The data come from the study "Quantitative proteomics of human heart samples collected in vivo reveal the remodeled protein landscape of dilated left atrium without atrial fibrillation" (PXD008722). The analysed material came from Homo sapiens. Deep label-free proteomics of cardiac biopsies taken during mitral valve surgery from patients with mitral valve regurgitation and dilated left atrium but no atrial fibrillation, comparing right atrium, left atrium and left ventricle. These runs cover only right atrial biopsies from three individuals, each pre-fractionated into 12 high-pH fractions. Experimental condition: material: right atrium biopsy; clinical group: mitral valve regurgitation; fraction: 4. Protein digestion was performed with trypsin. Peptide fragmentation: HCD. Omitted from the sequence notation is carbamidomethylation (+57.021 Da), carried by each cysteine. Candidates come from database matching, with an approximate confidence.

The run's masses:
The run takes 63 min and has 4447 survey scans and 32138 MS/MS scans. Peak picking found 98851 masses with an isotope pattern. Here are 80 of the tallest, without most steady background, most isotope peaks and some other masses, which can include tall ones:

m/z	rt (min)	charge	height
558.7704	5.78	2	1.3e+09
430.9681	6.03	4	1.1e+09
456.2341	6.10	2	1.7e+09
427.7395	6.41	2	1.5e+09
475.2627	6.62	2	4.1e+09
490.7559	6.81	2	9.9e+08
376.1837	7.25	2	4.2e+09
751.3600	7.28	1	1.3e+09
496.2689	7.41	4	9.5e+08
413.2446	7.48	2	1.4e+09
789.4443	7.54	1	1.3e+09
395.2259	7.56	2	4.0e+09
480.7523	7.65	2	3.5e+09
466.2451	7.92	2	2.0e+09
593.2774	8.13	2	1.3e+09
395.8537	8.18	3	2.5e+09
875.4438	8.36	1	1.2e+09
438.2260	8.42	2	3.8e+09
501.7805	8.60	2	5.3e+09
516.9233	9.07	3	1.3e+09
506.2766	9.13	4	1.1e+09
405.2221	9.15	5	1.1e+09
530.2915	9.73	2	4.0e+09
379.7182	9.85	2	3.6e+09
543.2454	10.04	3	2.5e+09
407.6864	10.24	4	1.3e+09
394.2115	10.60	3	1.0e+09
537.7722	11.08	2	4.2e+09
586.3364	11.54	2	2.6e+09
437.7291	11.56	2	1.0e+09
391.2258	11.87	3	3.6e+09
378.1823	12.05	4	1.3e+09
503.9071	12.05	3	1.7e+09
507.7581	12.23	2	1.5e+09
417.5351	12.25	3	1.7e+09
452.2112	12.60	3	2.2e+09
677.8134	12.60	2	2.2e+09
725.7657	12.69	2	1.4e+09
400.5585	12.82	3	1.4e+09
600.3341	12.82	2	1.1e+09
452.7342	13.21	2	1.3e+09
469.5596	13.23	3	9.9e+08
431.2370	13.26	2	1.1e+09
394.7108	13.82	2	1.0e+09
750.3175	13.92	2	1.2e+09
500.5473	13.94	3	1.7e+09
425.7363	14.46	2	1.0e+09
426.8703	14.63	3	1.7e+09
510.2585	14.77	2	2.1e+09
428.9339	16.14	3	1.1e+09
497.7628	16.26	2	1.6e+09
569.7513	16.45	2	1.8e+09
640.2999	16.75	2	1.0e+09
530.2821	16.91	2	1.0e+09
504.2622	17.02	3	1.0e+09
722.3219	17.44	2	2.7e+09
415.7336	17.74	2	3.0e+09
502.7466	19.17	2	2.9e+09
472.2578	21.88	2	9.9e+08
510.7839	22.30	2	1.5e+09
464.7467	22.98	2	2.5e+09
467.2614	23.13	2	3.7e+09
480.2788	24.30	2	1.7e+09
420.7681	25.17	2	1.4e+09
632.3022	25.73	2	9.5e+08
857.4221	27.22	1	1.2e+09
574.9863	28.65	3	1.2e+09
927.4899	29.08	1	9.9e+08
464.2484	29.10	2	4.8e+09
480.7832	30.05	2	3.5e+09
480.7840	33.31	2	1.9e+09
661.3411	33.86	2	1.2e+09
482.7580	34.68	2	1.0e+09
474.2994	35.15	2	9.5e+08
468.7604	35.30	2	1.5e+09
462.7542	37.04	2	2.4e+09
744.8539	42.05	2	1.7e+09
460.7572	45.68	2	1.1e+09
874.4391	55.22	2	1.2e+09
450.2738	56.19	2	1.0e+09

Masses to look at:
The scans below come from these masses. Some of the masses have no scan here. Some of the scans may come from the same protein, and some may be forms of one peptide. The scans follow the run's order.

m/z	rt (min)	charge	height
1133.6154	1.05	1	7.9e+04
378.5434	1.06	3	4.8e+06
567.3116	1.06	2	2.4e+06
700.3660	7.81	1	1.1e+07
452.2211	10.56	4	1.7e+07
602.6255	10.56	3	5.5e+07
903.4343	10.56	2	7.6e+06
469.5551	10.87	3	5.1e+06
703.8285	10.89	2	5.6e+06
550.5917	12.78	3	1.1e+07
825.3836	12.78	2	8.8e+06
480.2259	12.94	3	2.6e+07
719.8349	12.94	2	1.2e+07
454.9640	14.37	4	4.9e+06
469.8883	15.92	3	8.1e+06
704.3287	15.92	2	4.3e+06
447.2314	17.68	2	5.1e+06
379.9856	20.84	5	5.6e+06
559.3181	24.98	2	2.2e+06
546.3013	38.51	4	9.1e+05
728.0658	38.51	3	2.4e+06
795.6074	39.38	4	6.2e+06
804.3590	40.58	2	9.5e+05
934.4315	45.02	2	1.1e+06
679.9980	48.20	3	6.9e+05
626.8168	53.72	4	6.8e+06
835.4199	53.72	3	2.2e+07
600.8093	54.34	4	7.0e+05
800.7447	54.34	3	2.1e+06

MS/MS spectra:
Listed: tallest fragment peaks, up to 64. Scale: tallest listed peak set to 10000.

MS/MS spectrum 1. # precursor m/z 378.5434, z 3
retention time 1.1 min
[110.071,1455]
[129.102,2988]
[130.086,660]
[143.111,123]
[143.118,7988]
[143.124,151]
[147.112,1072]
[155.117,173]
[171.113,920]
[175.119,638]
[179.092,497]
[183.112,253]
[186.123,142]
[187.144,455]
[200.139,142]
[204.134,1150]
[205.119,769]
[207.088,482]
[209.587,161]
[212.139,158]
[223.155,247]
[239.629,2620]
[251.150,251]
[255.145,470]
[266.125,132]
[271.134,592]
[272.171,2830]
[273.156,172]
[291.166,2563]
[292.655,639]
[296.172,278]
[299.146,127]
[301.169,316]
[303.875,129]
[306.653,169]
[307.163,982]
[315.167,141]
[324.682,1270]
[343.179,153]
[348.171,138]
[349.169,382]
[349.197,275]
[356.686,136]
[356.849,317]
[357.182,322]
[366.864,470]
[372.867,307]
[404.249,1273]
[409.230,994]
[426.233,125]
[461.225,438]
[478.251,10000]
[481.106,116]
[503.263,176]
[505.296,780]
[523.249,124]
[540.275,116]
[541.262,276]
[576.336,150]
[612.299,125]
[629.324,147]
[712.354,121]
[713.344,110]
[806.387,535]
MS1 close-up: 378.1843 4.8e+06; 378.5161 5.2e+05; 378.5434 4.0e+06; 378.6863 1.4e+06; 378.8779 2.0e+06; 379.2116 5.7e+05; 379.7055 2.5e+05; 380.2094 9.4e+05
Ranking:
- KAKDDATLSGK	99%
Protein: 28 kDa heat- and acid-stable phosphoprotein (PDAP1, Q13442)
Peak assignments:
129.102 → y1-H2O
291.166 → y3
404.249 → y4
204.134 → y2
147.112 → y1
505.296 → y5
130.086 → y1-NH3
271.134 → b5-NH3 2+
806.387 → y8
372.867 → prec-NH3 3+
541.262 → b5-NH3
183.112 → b2-NH3
503.263 → y10 2+
273.156 → y3-H2O
306.653 → b6-NH3 2+
576.336 → y6
629.324 → b6
186.123 → y2-H2O
200.139 → b2
315.167 → b6 2+
356.686 → b7-H2O 2+
612.299 → b6-NH3
426.233 → b4-NH3
712.354 → b7-H2O
540.275 → b5-H2O
713.344 → b7-NH3

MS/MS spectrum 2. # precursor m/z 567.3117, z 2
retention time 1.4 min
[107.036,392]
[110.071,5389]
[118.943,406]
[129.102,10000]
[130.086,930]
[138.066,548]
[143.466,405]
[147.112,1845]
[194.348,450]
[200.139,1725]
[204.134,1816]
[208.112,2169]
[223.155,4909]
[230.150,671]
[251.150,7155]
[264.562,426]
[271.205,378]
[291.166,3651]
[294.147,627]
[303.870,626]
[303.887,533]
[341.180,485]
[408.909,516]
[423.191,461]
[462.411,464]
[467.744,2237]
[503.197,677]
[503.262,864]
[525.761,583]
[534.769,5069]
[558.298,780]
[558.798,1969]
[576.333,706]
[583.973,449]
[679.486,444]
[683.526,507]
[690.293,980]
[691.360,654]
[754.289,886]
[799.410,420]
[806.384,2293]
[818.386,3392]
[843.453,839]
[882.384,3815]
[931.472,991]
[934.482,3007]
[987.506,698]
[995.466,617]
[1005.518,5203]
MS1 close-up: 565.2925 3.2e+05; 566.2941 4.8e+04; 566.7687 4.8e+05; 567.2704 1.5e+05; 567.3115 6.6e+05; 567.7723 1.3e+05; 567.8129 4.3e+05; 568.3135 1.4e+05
The same neutral mass as scan 1, in a different charge state and at about the same time. The peaks in common include scan 1's b2, y1, y2, y3, y6, y8 and y10 2+.
Ranking:
- KAKDDATLSGK	99%
Protein: 28 kDa heat- and acid-stable phosphoprotein (PDAP1, Q13442)
Peak assignments:
129.102 → y1-H2O
1005.518 → y10
291.166 → y3
934.482 → y9
806.384 → y8
467.744 → y9 2+
558.798 → prec-NH3 2+
147.112 → y1
204.134 → y2
200.139 → b2
130.086 → y1-NH3
503.262 → y10 2+
843.453 → b8
576.333 → y6
987.506 → b10
691.360 → y7
Apparently also in the isolation window: HLKSEDEM(+15.99)K/2 at m/z 566.77, with b2 251.150, y2 294.147, y3 423.191, y6 754.289, y7 882.384, y8 995.466

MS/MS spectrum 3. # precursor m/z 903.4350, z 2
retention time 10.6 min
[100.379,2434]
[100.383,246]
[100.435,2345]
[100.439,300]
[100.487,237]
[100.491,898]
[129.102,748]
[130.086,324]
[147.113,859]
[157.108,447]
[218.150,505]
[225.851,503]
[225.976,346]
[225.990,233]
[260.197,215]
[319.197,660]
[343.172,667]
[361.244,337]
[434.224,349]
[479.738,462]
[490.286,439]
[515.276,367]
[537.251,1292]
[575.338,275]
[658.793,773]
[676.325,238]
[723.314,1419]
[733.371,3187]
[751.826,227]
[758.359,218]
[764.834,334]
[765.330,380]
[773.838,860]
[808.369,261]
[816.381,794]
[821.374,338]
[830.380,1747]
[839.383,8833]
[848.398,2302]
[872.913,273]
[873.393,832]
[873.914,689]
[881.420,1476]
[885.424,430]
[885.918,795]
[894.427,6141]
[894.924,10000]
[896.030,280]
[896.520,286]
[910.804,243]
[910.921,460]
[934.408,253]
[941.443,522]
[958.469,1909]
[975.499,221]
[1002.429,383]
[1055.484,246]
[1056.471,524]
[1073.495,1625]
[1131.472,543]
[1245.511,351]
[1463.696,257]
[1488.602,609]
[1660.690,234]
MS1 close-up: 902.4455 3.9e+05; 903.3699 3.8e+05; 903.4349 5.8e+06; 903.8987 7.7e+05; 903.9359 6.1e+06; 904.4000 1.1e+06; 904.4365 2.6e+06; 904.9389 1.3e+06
Ranking:
- RGETSGRVDDNEETIK	90%
Protein: Adenylate kinase isoenzyme 1 (AK1, P00568)
Peak assignments:
894.924 → prec-NH3 2+
894.427 → prec-H2O 2+
733.371 → y6
848.398 → y7
958.469 → b9
830.380 → b15 2+
1073.495 → b10
723.314 → b13 2+
537.251 → b10 2+
773.838 → b14 2+
147.113 → y1
816.381 → y15-H2O 2+
658.793 → b12 2+
129.102 → y1-H2O
343.172 → b3
1056.471 → b10-NH3
941.443 → b9-NH3
479.738 → b9 2+
490.286 → y4
765.330 → b14-NH3 2+
821.374 → b15-H2O 2+
361.244 → y3
764.834 → b14-H2O 2+
130.086 → y1-NH3
1463.696 → y13
1055.484 → b10-H2O
260.197 → y2

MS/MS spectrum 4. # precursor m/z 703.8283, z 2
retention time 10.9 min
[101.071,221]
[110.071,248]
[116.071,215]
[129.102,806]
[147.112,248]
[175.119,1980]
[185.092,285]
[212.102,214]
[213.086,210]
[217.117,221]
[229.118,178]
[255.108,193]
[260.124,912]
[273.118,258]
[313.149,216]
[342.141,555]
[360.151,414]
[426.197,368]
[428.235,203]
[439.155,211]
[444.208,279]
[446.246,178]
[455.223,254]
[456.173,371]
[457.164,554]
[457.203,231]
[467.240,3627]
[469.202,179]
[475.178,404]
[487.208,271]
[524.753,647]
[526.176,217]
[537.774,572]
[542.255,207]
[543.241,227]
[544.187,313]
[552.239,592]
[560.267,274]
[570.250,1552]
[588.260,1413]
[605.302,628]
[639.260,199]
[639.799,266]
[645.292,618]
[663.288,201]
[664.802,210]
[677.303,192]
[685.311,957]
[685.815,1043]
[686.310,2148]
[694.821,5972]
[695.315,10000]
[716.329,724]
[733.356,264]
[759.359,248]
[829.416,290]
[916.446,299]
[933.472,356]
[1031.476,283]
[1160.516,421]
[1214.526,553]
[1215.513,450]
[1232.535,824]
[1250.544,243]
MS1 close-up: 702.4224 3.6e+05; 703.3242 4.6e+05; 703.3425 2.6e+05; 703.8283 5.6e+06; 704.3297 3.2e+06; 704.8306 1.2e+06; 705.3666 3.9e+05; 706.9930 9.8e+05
Ranking:
- QTEDSLASERDR	99%
Protein: Kinectin (KTN1, Q86UP2)
Peak assignments:
695.315 → prec-NH3 2+
694.821 → prec-H2O 2+
467.240 → y8 2+
175.119 → y1
1232.535 → b11
716.329 → y6-NH3
524.753 → y9 2+
645.292 → y5-NH3
1214.526 → b11-H2O
1215.513 → b11-NH3
1160.516 → y10-NH3
456.173 → b4-H2O
933.472 → y8
544.187 → b5-NH3
916.446 → y8-NH3
829.416 → y7-NH3
1031.476 → y9-NH3
639.799 → y11 2+
733.356 → y6
273.118 → y2-NH3
101.071 → a1
212.102 → b2-H2O
213.086 → b2-NH3
428.235 → y3-H2O
446.246 → y3

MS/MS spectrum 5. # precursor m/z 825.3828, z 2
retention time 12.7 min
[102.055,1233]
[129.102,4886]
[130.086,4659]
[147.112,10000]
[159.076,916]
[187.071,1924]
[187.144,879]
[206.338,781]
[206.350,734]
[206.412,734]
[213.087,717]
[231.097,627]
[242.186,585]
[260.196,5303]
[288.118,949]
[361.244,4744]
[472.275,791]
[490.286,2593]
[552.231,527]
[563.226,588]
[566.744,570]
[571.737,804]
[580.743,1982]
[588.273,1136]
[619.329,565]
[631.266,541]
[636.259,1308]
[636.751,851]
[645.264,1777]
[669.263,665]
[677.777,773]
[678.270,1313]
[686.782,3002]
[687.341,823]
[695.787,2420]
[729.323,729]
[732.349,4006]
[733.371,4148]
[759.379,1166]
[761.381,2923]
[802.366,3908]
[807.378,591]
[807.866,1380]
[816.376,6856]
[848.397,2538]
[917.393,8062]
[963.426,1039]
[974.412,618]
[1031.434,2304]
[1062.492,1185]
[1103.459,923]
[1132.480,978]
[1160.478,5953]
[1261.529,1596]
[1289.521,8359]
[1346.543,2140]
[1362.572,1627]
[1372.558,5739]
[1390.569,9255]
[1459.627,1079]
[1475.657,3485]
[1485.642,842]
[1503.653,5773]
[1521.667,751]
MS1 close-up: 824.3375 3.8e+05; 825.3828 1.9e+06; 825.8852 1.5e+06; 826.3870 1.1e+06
Relative to scan 3, the neutral mass is about 156.10 Da lighter. Shared peaks include scan 3's y1, y2, y3, y4, y6 and y7. Shifted by that mass, divided by the ion's charge: scan 3's b3 to 187.071 (b2 here), b9 to 802.366 (b8 here), b10 to 917.393 (b9 here), b12 2+ to 580.743 (b11 2+ here), b13 2+ to 645.264 (b12 2+ here).
Ranking:
- GETSGRVDDNEETIK	99%
Protein: Adenylate kinase isoenzyme 1 (AK1, P00568)
Peak assignments:
147.112 → y1
1390.569 → b13
1289.521 → b12
917.393 → b9
816.376 → prec-H2O 2+
1160.478 → b11
1503.653 → b14
1372.558 → b13-H2O
260.196 → y2
129.102 → y1-H2O
361.244 → y3
130.086 → y1-NH3
733.371 → y6
732.349 → y13 2+
802.366 → b8
1475.657 → a14
686.782 → b13-H2O 2+
490.286 → y4
848.397 → y7
695.787 → b13 2+
1031.434 → b10
580.743 → b11 2+
187.071 → b2
645.264 → b12 2+
1362.572 → a13
1261.529 → a12
636.259 → b12-H2O 2+
102.055 → immonium E
1062.492 → y9
588.273 → b6
963.426 → y8
1132.480 → a11
288.118 → b3
159.076 → a2
636.751 → b12-NH3 2+
1485.642 → b14-H2O
687.341 → b7
571.737 → b11-H2O 2+
472.275 → y4-H2O
213.087 → internal ET-H2O
231.097 → internal ET
242.186 → y2-H2O
619.329 → y5

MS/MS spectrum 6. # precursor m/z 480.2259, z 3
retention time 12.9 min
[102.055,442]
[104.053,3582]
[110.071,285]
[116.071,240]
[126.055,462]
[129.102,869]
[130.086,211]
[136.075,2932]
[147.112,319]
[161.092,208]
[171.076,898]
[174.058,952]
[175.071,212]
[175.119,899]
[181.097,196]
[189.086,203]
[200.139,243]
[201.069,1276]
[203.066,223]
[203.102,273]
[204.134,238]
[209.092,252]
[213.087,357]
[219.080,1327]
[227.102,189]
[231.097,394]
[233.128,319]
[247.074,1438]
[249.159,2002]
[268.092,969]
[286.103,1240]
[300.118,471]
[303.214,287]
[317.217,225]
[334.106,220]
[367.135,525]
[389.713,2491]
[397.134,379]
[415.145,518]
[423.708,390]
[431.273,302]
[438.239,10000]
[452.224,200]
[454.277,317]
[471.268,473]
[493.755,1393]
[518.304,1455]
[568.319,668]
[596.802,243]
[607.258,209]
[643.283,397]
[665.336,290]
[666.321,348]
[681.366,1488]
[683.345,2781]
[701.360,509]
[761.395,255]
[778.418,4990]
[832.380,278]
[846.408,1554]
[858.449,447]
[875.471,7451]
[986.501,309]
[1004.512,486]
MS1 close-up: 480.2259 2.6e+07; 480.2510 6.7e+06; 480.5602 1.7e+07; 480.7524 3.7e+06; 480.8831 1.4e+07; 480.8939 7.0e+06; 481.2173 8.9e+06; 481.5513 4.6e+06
Ranking:
- MDSTEPPYSQKR	99%
Protein: Elongation factor 1-alpha 1 (EEF1A1, P68104) (or a close relative)
Peak assignments:
438.239 → y7 2+
875.471 → y7
778.418 → y6
104.053 → immonium M
136.075 → immonium Y
389.713 → y6 2+
681.366 → y5
518.304 → y4
247.074 → b2
493.755 → y8-H2O 2+
219.080 → a2
175.119 → y1
171.076 → internal ST-H2O
701.360 → internal PPYSQK
1004.512 → y8
858.449 → y7-NH3
102.055 → immonium E
231.097 → internal TE
213.087 → internal TE-H2O
986.501 → y8-H2O
431.273 → y3
303.214 → y2
203.102 → internal TE-CO
761.395 → y6-NH3
209.092 → internal EP-H2O
596.802 → y10 2+
203.066 → internal DS
334.106 → b3
175.071 → internal DS-CO
161.092 → internal ST-CO
189.086 → internal ST
227.102 → internal EP

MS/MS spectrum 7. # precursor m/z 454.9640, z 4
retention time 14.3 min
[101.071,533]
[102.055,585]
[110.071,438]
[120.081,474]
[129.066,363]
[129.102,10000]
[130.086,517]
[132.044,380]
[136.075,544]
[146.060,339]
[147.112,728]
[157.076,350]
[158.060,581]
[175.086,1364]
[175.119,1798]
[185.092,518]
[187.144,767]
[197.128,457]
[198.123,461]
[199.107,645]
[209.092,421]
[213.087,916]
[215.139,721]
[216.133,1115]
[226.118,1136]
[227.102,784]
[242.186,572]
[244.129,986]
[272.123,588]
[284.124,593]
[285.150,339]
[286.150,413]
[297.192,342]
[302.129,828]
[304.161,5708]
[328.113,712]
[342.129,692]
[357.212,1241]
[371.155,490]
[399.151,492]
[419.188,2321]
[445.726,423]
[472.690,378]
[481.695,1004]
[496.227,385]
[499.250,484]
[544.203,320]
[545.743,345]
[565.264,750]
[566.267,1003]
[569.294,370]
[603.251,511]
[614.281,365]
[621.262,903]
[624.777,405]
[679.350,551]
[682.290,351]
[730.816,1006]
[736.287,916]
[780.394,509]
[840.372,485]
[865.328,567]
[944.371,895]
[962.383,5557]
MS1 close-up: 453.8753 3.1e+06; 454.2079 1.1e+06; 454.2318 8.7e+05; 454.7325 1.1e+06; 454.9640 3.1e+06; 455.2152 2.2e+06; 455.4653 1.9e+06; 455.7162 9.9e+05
Ranking:
- IKDPDASKPEDW(+15.99)DER	90%
Protein: Calreticulin (CALR, P27797)
Peak assignments:
304.161 → y2
962.383 → y7
419.188 → y3
175.119 → y1
357.212 → b3
216.133 → internal SK
730.816 → y12 2+
481.695 → y7 2+
244.129 → internal KD
736.287 → y5
213.087 → internal DP
621.262 → y4
944.371 → y7-H2O
302.129 → y4-H2O 2+
227.102 → internal PE
328.113 → internal DPD
342.129 → internal PED
199.107 → internal PE-CO
284.124 → internal PDA
102.055 → immonium E
242.186 → b2
865.328 → y6
185.092 → internal DP-CO
603.251 → y4-H2O
399.151 → internal DPDA
371.155 → internal PDAS
499.250 → internal PDASK
198.123 → internal SK-H2O
209.092 → internal PE-H2O
286.150 → y2-H2O
624.777 → y10 2+
472.690 → y7-H2O 2+
569.294 → b5
682.290 → y11 2+
545.743 → y8 2+
285.150 → b5 2+
544.203 → internal PEDW(+15.99)

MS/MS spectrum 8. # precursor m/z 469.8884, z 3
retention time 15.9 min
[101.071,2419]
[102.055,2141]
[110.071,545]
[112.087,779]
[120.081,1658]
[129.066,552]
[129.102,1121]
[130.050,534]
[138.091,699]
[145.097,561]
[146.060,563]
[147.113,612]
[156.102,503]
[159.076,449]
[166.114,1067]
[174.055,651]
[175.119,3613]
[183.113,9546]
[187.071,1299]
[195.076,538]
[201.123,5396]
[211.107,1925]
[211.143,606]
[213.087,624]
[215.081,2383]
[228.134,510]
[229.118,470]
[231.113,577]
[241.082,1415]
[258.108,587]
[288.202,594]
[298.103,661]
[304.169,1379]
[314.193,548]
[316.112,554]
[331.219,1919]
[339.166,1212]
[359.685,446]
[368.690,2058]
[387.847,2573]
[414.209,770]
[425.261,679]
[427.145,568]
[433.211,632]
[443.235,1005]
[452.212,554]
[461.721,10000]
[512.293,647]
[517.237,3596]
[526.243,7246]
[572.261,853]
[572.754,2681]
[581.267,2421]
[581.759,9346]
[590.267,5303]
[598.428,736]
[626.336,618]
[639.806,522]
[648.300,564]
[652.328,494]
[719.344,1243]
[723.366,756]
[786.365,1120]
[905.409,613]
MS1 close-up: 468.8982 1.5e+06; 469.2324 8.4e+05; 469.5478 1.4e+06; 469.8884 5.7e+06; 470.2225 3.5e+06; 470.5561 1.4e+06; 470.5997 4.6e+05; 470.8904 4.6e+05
Ranking:
- EVQQ(+0.98)GEEFERR	99%
Protein: Adenylate kinase isoenzyme 1 (AK1, P00568)
Peak assignments:
461.721 → y7 2+
581.759 → y9-NH3 2+
526.243 → y8 2+
201.123 → a2
590.267 → y9 2+
175.119 → y1
517.237 → y8-H2O 2+
581.267 → y9-H2O 2+
101.071 → immonium Q
102.055 → a1
368.690 → y5 2+
211.107 → b2-H2O
331.219 → y2
120.081 → immonium F
304.169 → y4 2+
187.071 → internal Q(+0.98)G
719.344 → y5-NH3
339.166 → b3-H2O
166.114 → y2 2+
443.235 → y3-NH3
112.087 → immonium R-NH3
298.103 → internal Q(+0.98)GE-H2O
433.211 → y6 2+
905.409 → y7-NH3
258.108 → internal QQ(+0.98)
316.112 → internal Q(+0.98)GE
314.193 → y2-NH3
639.806 → y10 2+
228.134 → internal VQ
229.118 → b2
159.076 → internal Q(+0.98)G-CO
359.685 → y5-H2O 2+

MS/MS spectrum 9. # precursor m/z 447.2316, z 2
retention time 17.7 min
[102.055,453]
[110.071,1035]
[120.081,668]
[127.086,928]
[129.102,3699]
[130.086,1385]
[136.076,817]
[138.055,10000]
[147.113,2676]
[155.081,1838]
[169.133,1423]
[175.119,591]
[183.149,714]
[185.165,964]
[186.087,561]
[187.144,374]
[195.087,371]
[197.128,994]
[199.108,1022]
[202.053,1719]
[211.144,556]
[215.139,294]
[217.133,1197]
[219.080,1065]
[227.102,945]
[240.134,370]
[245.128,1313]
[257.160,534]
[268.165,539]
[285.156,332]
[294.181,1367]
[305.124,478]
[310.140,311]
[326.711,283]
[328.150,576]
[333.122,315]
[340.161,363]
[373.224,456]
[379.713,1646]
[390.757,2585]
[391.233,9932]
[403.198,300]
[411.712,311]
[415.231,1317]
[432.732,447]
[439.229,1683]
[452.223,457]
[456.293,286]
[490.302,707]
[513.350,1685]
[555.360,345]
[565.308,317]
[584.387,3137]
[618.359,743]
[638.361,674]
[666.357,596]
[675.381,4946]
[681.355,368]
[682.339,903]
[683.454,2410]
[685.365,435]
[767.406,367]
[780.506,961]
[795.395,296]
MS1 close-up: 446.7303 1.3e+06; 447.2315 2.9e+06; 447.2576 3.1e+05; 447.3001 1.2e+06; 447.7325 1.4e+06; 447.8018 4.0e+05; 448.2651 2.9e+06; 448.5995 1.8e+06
Ranking:
- AM(+15.99)GGAVPFK	99%
Protein: Phosphoserine phosphatase (PSPH, P78330)
Peak assignments:
391.233 → y3
675.381 → y7
129.102 → y1-H2O
147.113 → y1
155.081 → b2-CH4SO
439.229 → b6-CH4SO
379.713 → y8-CH4SO 2+
130.086 → y1-NH3
294.181 → y2
415.231 → prec-CH4SO 2+
219.080 → b2
618.359 → y6
490.302 → y4
120.081 → immonium F
186.087 → internal GGA
268.165 → internal AVP
373.224 → y3-H2O
340.161 → b5-CH4SO
285.156 → internal GGAV
333.122 → b4
411.712 → y8 2+
403.198 → y8-NH3 2+
Apparently also in the isolation window: LPVAPLRK/2 at m/z 447.30, with b2 211.144, y4 513.350, y5 584.387, y6 683.454, y7 780.506

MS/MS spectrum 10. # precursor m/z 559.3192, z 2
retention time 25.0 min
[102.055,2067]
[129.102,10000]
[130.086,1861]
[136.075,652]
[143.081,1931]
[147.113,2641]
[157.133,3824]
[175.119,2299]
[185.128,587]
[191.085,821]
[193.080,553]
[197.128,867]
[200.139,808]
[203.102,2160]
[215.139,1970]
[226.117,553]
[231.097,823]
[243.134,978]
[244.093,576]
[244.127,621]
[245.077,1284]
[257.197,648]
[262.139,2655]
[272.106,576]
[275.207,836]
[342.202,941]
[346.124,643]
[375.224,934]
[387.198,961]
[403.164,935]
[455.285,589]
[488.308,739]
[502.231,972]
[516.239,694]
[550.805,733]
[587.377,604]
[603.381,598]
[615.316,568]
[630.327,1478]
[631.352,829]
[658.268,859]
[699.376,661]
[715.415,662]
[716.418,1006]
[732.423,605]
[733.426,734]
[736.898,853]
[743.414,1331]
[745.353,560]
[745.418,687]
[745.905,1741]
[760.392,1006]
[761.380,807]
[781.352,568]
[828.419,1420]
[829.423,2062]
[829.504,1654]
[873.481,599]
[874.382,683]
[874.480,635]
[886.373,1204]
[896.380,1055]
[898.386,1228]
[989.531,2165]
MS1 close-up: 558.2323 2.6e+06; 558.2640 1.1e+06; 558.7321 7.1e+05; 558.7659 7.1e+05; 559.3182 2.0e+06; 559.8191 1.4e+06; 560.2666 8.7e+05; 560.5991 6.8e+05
Ranking:
- KCIEVLIDK	99%
Protein: Cullin-2 (CUL2, Q13617)
Peak assignments:
129.102 → y1-H2O
262.139 → y2
147.113 → y1
989.531 → y8
102.055 → immonium E
130.086 → y1-NH3
829.504 → y7
630.327 → b5
743.414 → b6
716.418 → y6
502.231 → internal CIEV
342.202 → internal IEV
403.164 → internal CIE
375.224 → y3
488.308 → y4
550.805 → prec-NH3 2+
715.415 → a6
244.127 → y2-H2O
587.377 → y5
455.285 → internal IEVL
272.106 → b2-NH3

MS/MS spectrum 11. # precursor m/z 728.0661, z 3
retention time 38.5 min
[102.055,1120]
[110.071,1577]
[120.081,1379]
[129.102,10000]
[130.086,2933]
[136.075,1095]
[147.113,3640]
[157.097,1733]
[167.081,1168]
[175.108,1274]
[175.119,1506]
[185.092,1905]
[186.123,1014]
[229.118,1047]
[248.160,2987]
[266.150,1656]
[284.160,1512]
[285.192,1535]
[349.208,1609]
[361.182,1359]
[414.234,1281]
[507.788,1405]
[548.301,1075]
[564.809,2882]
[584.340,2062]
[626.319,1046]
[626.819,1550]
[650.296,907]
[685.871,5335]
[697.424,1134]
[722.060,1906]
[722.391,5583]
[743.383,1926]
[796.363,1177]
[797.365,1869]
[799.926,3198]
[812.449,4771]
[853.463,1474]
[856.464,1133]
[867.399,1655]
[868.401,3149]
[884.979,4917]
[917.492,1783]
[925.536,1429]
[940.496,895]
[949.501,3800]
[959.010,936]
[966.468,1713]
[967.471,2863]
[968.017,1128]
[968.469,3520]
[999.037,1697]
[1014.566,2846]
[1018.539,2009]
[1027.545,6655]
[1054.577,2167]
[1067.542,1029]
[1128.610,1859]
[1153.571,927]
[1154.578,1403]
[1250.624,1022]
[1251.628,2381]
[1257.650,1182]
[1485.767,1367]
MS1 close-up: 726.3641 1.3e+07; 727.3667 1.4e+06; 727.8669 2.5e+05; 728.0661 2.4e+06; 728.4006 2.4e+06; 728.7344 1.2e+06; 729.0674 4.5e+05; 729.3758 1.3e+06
Ranking:
- KGVEGLIDIENPNRVAQTTK	99%
Protein: 28 kDa heat- and acid-stable phosphoprotein (PDAP1, Q13442)
Peak assignments:
129.102 → y1-H2O
1027.545 → y19 2+
722.391 → prec-NH3 3+
685.871 → y12 2+
884.979 → y16 2+
812.449 → b8
949.501 → y17 2+
147.113 → y1
799.926 → y14 2+
248.160 → y2
130.086 → y1-NH3
564.809 → y10 2+
1014.566 → y9
1054.577 → b10
584.340 → b6
1018.539 → b19 2+
743.383 → y13 2+
722.060 → prec-H2O 3+
1128.610 → y10
917.492 → b17 2+
157.097 → internal GV
999.037 → y18 2+
349.208 → y3
285.192 → b3
284.160 → b6-NH3 2+
853.463 → b16 2+
925.536 → b9
507.788 → y9 2+
1485.767 → y13
414.234 → b4
175.108 → y3 2+
1257.650 → y11
697.424 → b7
856.464 → y15 2+
968.017 → b18 2+
102.055 → immonium E
548.301 → y5
229.118 → internal VE
186.123 → b2
959.010 → b18-H2O 2+
940.496 → y17-H2O 2+

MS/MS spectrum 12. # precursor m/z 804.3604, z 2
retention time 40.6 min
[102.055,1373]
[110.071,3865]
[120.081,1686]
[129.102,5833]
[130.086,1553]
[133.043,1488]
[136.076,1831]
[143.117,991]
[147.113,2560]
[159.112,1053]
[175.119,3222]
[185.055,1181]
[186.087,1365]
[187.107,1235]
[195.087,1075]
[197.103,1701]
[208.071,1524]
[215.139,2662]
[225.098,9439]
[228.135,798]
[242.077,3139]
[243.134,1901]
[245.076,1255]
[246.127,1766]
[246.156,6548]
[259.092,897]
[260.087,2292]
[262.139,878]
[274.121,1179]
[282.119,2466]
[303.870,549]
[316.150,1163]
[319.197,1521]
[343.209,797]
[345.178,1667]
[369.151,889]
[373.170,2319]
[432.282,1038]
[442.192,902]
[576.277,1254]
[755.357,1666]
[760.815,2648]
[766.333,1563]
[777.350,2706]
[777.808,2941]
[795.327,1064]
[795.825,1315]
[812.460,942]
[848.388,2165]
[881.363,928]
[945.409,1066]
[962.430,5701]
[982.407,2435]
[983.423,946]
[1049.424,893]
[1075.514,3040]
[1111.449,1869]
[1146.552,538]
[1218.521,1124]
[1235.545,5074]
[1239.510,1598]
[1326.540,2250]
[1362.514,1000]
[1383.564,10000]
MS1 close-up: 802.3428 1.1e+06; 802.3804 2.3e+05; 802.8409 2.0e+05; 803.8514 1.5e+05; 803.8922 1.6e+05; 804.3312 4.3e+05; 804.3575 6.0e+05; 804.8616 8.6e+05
Ranking:
- DSGICINASNWQDK	99%
Protein: Protein Smaug homolog 1 (SAMD4A, Q9UPU9)
Peak assignments:
129.102 → y1-H2O
962.430 → y8
1235.545 → y10
242.077 → b3-H2O
1075.514 → y9
777.350 → y6
147.113 → y1
373.170 → b4
260.087 → b3
848.388 → y7
345.178 → a4
130.086 → y1-NH3
133.043 → immonium C(cam)
576.277 → y4
185.055 → b2-H2O
1218.521 → b11
945.409 → y8-NH3
262.139 → y2

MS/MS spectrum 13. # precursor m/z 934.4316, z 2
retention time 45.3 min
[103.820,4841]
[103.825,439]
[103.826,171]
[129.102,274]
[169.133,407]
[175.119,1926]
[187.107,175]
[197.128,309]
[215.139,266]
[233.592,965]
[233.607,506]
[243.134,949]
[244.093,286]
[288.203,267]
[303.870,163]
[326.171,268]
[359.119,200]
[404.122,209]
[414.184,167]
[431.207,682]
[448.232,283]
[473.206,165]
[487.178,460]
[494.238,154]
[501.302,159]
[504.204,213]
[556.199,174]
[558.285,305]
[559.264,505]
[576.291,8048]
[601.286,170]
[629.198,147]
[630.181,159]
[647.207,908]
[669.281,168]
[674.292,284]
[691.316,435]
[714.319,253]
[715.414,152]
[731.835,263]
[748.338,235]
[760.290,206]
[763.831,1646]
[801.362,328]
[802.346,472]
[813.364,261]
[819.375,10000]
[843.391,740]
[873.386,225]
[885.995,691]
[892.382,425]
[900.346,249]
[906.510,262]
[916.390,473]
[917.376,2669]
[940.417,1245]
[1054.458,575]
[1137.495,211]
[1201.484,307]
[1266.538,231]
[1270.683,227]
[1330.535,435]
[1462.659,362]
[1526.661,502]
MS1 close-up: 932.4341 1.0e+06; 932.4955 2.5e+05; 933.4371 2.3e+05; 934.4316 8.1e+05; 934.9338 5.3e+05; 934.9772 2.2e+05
Ranking:
- LEVPVEM(+15.99)NPEGYMTSR	99%
Protein: Basal cell adhesion molecule (BCAM, P50895)
Peak assignments:
175.119 → y1
763.831 → y13 2+
940.417 → y8
243.134 → b2
1054.458 → y9
1526.661 → y13
1330.535 → y11
1462.659 → y13-CH4SO
1201.484 → y10
215.139 → a2
731.835 → y13-CH4SO 2+
813.364 → y14 2+
714.319 → y6
1266.538 → y11-CH4SO
1137.495 → b10-NH3
494.238 → y4

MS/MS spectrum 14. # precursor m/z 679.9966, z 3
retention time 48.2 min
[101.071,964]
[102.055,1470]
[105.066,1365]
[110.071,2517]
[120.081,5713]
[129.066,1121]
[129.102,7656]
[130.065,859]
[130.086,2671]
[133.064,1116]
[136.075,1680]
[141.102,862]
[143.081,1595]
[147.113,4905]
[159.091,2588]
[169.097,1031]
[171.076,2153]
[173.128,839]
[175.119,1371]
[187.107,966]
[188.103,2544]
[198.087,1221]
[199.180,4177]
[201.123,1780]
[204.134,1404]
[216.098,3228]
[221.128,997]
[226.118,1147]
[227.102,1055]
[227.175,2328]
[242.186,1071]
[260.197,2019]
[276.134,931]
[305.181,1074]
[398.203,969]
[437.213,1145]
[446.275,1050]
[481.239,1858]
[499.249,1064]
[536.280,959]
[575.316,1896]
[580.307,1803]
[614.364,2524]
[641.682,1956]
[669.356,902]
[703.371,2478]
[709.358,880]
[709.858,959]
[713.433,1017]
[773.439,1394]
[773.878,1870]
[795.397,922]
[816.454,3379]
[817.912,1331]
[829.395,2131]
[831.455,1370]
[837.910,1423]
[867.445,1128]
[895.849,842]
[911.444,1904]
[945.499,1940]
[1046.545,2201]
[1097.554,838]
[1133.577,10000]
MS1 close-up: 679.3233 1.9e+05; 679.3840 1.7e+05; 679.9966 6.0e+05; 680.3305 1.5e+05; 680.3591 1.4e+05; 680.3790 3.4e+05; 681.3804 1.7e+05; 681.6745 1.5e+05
Ranking:
- NTFQEEGSGMKDVPAWLK via the M+1 peak	99%
Protein: Protein Smaug homolog 1 (SAMD4A, Q9UPU9)
Peak assignments:
129.102 → y1-H2O
120.081 → immonium F
147.113 → y1
216.098 → b2
130.086 → y1-NH3
159.091 → immonium W
188.103 → a2
614.364 → y5
829.395 → y15-NH3 2+
260.197 → y2
911.444 → y16 2+
773.878 → y14 2+
102.055 → immonium E
837.910 → y15 2+
198.087 → b2-H2O
242.186 → y2-H2O
446.275 → y3
713.433 → y6
101.071 → immonium Q
709.858 → y13 2+ isotope
709.358 → y13 2+

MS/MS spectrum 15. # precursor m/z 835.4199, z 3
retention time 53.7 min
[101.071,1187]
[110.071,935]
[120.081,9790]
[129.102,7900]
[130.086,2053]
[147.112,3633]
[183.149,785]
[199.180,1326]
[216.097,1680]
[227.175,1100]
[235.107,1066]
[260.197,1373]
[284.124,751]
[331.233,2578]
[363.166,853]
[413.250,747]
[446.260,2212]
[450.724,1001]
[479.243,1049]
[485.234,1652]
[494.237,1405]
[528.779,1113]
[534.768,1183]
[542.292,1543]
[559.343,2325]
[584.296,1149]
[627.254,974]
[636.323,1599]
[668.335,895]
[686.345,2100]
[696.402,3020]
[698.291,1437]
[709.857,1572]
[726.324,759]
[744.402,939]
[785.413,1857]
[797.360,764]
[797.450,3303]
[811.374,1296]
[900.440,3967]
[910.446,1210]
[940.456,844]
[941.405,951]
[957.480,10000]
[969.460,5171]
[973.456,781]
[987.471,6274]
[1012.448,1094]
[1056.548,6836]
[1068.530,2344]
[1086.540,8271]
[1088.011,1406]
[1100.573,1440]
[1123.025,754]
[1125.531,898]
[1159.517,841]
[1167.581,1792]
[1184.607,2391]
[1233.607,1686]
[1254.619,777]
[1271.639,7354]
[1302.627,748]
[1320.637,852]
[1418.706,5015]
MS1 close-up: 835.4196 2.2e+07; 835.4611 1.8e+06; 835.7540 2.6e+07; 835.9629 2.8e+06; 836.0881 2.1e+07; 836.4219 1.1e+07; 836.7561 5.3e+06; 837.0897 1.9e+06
Ranking:
- KVNAEGSVDSVFSQVCTHLDALK	99%
Protein: Adenylate kinase isoenzyme 1 (AK1, P00568)
Peak assignments:
957.480 → y8
120.081 → immonium F
1086.540 → b11
129.102 → y1-H2O
1271.639 → y11
1056.548 → y9
987.471 → b10
969.460 → b10-H2O
1418.706 → y12
900.440 → b9
147.112 → y1
797.450 → y7
696.402 → y6
331.233 → y3
1184.607 → y10
1068.530 → b11-H2O
559.343 → y5
446.260 → y4
686.345 → b7
130.086 → y1-NH3
785.413 → b8
1167.581 → y10-NH3
1233.607 → b12
216.097 → internal SQ
485.234 → b10-H2O 2+
636.323 → y11 2+
709.857 → y12 2+
542.292 → b5
494.237 → b10 2+
260.197 → y2
101.071 → immonium Q
534.768 → b11-H2O 2+
584.296 → y10-NH3 2+
528.779 → y9 2+
235.107 → internal FS
479.243 → y8 2+
450.724 → b9 2+
110.071 → immonium H
668.335 → b7-H2O
363.166 → internal FSQ
1320.637 → b13
940.456 → y8-NH3
973.456 → b18 2+
1254.619 → y11-NH3
1123.025 → b21 2+
1302.627 → b13-H2O
413.250 → b4

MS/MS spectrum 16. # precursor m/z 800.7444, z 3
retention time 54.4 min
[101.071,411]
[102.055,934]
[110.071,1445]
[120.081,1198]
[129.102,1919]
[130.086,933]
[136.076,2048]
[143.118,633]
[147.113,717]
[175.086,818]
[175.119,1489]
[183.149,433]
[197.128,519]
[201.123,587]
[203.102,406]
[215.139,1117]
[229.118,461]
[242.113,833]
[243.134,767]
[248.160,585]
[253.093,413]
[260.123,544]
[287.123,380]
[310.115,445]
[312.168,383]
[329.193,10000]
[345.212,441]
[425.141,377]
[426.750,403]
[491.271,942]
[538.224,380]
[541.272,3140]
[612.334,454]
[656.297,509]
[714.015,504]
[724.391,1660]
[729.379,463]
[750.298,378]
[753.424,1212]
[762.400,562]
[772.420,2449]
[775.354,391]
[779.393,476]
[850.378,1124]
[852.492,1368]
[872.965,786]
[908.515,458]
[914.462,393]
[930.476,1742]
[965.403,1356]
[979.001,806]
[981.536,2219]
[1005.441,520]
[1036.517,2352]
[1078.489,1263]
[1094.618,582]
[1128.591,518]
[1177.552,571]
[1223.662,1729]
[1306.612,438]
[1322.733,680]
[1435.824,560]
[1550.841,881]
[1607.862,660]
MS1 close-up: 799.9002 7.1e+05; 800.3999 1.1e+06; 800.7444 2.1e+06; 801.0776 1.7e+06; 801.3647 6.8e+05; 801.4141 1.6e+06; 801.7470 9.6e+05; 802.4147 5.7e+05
Ranking:
- DVRTPLAVELEVLDGHDPDPGR	99%
Protein: Acyl-coenzyme A thioesterase 2, mitochondrial (ACOT2, P49753) (or a close relative)
Peak assignments:
329.193 → y3
541.272 → y5
1036.517 → b19 2+
981.536 → b9
930.476 → b17 2+
1223.662 → b11
175.119 → y1
110.071 → immonium H
852.492 → b8
965.403 → y9
1078.489 → y10
753.424 → b7
850.378 → y8
215.139 → internal EL-CO
491.271 → b9 2+
102.055 → immonium E
1550.841 → b14
979.001 → b18 2+
872.965 → b16 2+
243.134 → internal EL
1322.733 → b12
1607.862 → b15
201.123 → internal VE-CO
1094.618 → b10
1177.552 → y11
762.400 → y21 3+
1435.824 → b13
656.297 → y6
729.379 → y20 3+
229.118 → internal VE
612.334 → b11 2+
310.115 → internal DGH
1306.612 → y12
253.093 → internal HD
426.750 → b8 2+
775.354 → y7-H2O
312.168 → y3-NH3
425.141 → internal DGHD

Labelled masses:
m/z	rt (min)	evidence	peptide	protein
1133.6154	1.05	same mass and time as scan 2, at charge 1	KAKDDATLSGK	PDAP1
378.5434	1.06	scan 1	KAKDDATLSGK	PDAP1
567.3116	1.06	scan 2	KAKDDATLSGK	PDAP1
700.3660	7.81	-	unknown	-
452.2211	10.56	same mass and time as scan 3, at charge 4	RGETSGRVDDNEETIK	AK1
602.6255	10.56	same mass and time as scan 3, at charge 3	RGETSGRVDDNEETIK	AK1
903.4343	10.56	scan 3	RGETSGRVDDNEETIK	AK1
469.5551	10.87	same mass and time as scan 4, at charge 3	QTEDSLASERDR	KTN1
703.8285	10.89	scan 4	QTEDSLASERDR	KTN1
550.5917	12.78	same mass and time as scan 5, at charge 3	GETSGRVDDNEETIK	AK1
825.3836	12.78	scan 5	GETSGRVDDNEETIK	AK1
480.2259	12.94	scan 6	MDSTEPPYSQKR	EEF1A1 (or a close relative)
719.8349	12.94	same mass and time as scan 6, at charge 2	MDSTEPPYSQKR	EEF1A1 (or a close relative)
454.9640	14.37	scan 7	IKDPDASKPEDW(+15.99)DER	CALR
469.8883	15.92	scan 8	EVQQ(+0.98)GEEFERR	AK1
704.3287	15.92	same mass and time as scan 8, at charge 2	EVQQ(+0.98)GEEFERR	AK1
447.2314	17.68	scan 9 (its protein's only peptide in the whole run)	AM(+15.99)GGAVPFK	PSPH (rests on one peptide)
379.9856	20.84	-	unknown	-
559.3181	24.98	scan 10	KCIEVLIDK	CUL2
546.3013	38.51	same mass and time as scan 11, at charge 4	KGVEGLIDIENPNRVAQTTK	PDAP1
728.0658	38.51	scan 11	KGVEGLIDIENPNRVAQTTK	PDAP1
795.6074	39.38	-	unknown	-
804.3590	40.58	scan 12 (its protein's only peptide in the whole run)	DSGICINASNWQDK	SAMD4A (rests on one peptide)
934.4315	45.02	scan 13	LEVPVEM(+15.99)NPEGYMTSR	BCAM
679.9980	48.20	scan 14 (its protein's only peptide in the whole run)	NTFQEEGSGMKDVPAWLK via the M+1 peak	SAMD4A (rests on one peptide)
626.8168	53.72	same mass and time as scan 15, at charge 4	KVNAEGSVDSVFSQVCTHLDALK	AK1
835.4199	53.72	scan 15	KVNAEGSVDSVFSQVCTHLDALK	AK1
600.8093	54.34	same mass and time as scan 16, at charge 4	DVRTPLAVELEVLDGHDPDPGR	ACOT2 (or a close relative)
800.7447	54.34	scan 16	DVRTPLAVELEVLDGHDPDPGR	ACOT2 (or a close relative)

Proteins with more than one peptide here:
- Scans 1, 2 and 11: 2 peptides of 28 kDa heat- and acid-stable phosphoprotein (PDAP1, Q13442). These scans cover residues 75-94 and 162-172 of its 181 residues.
- Scans 3, 5, 8 and 15: 4 peptides of Adenylate kinase isoenzyme 1 (AK1, P00568). These scans cover residues 98-108, 132-147 and 172-194 of its 194 residues.
- Scans 12 and 14: 2 peptides of Protein Smaug homolog 1 (SAMD4A, Q9UPU9). These scans cover residues 195-208 and 316-333 of its 718 residues.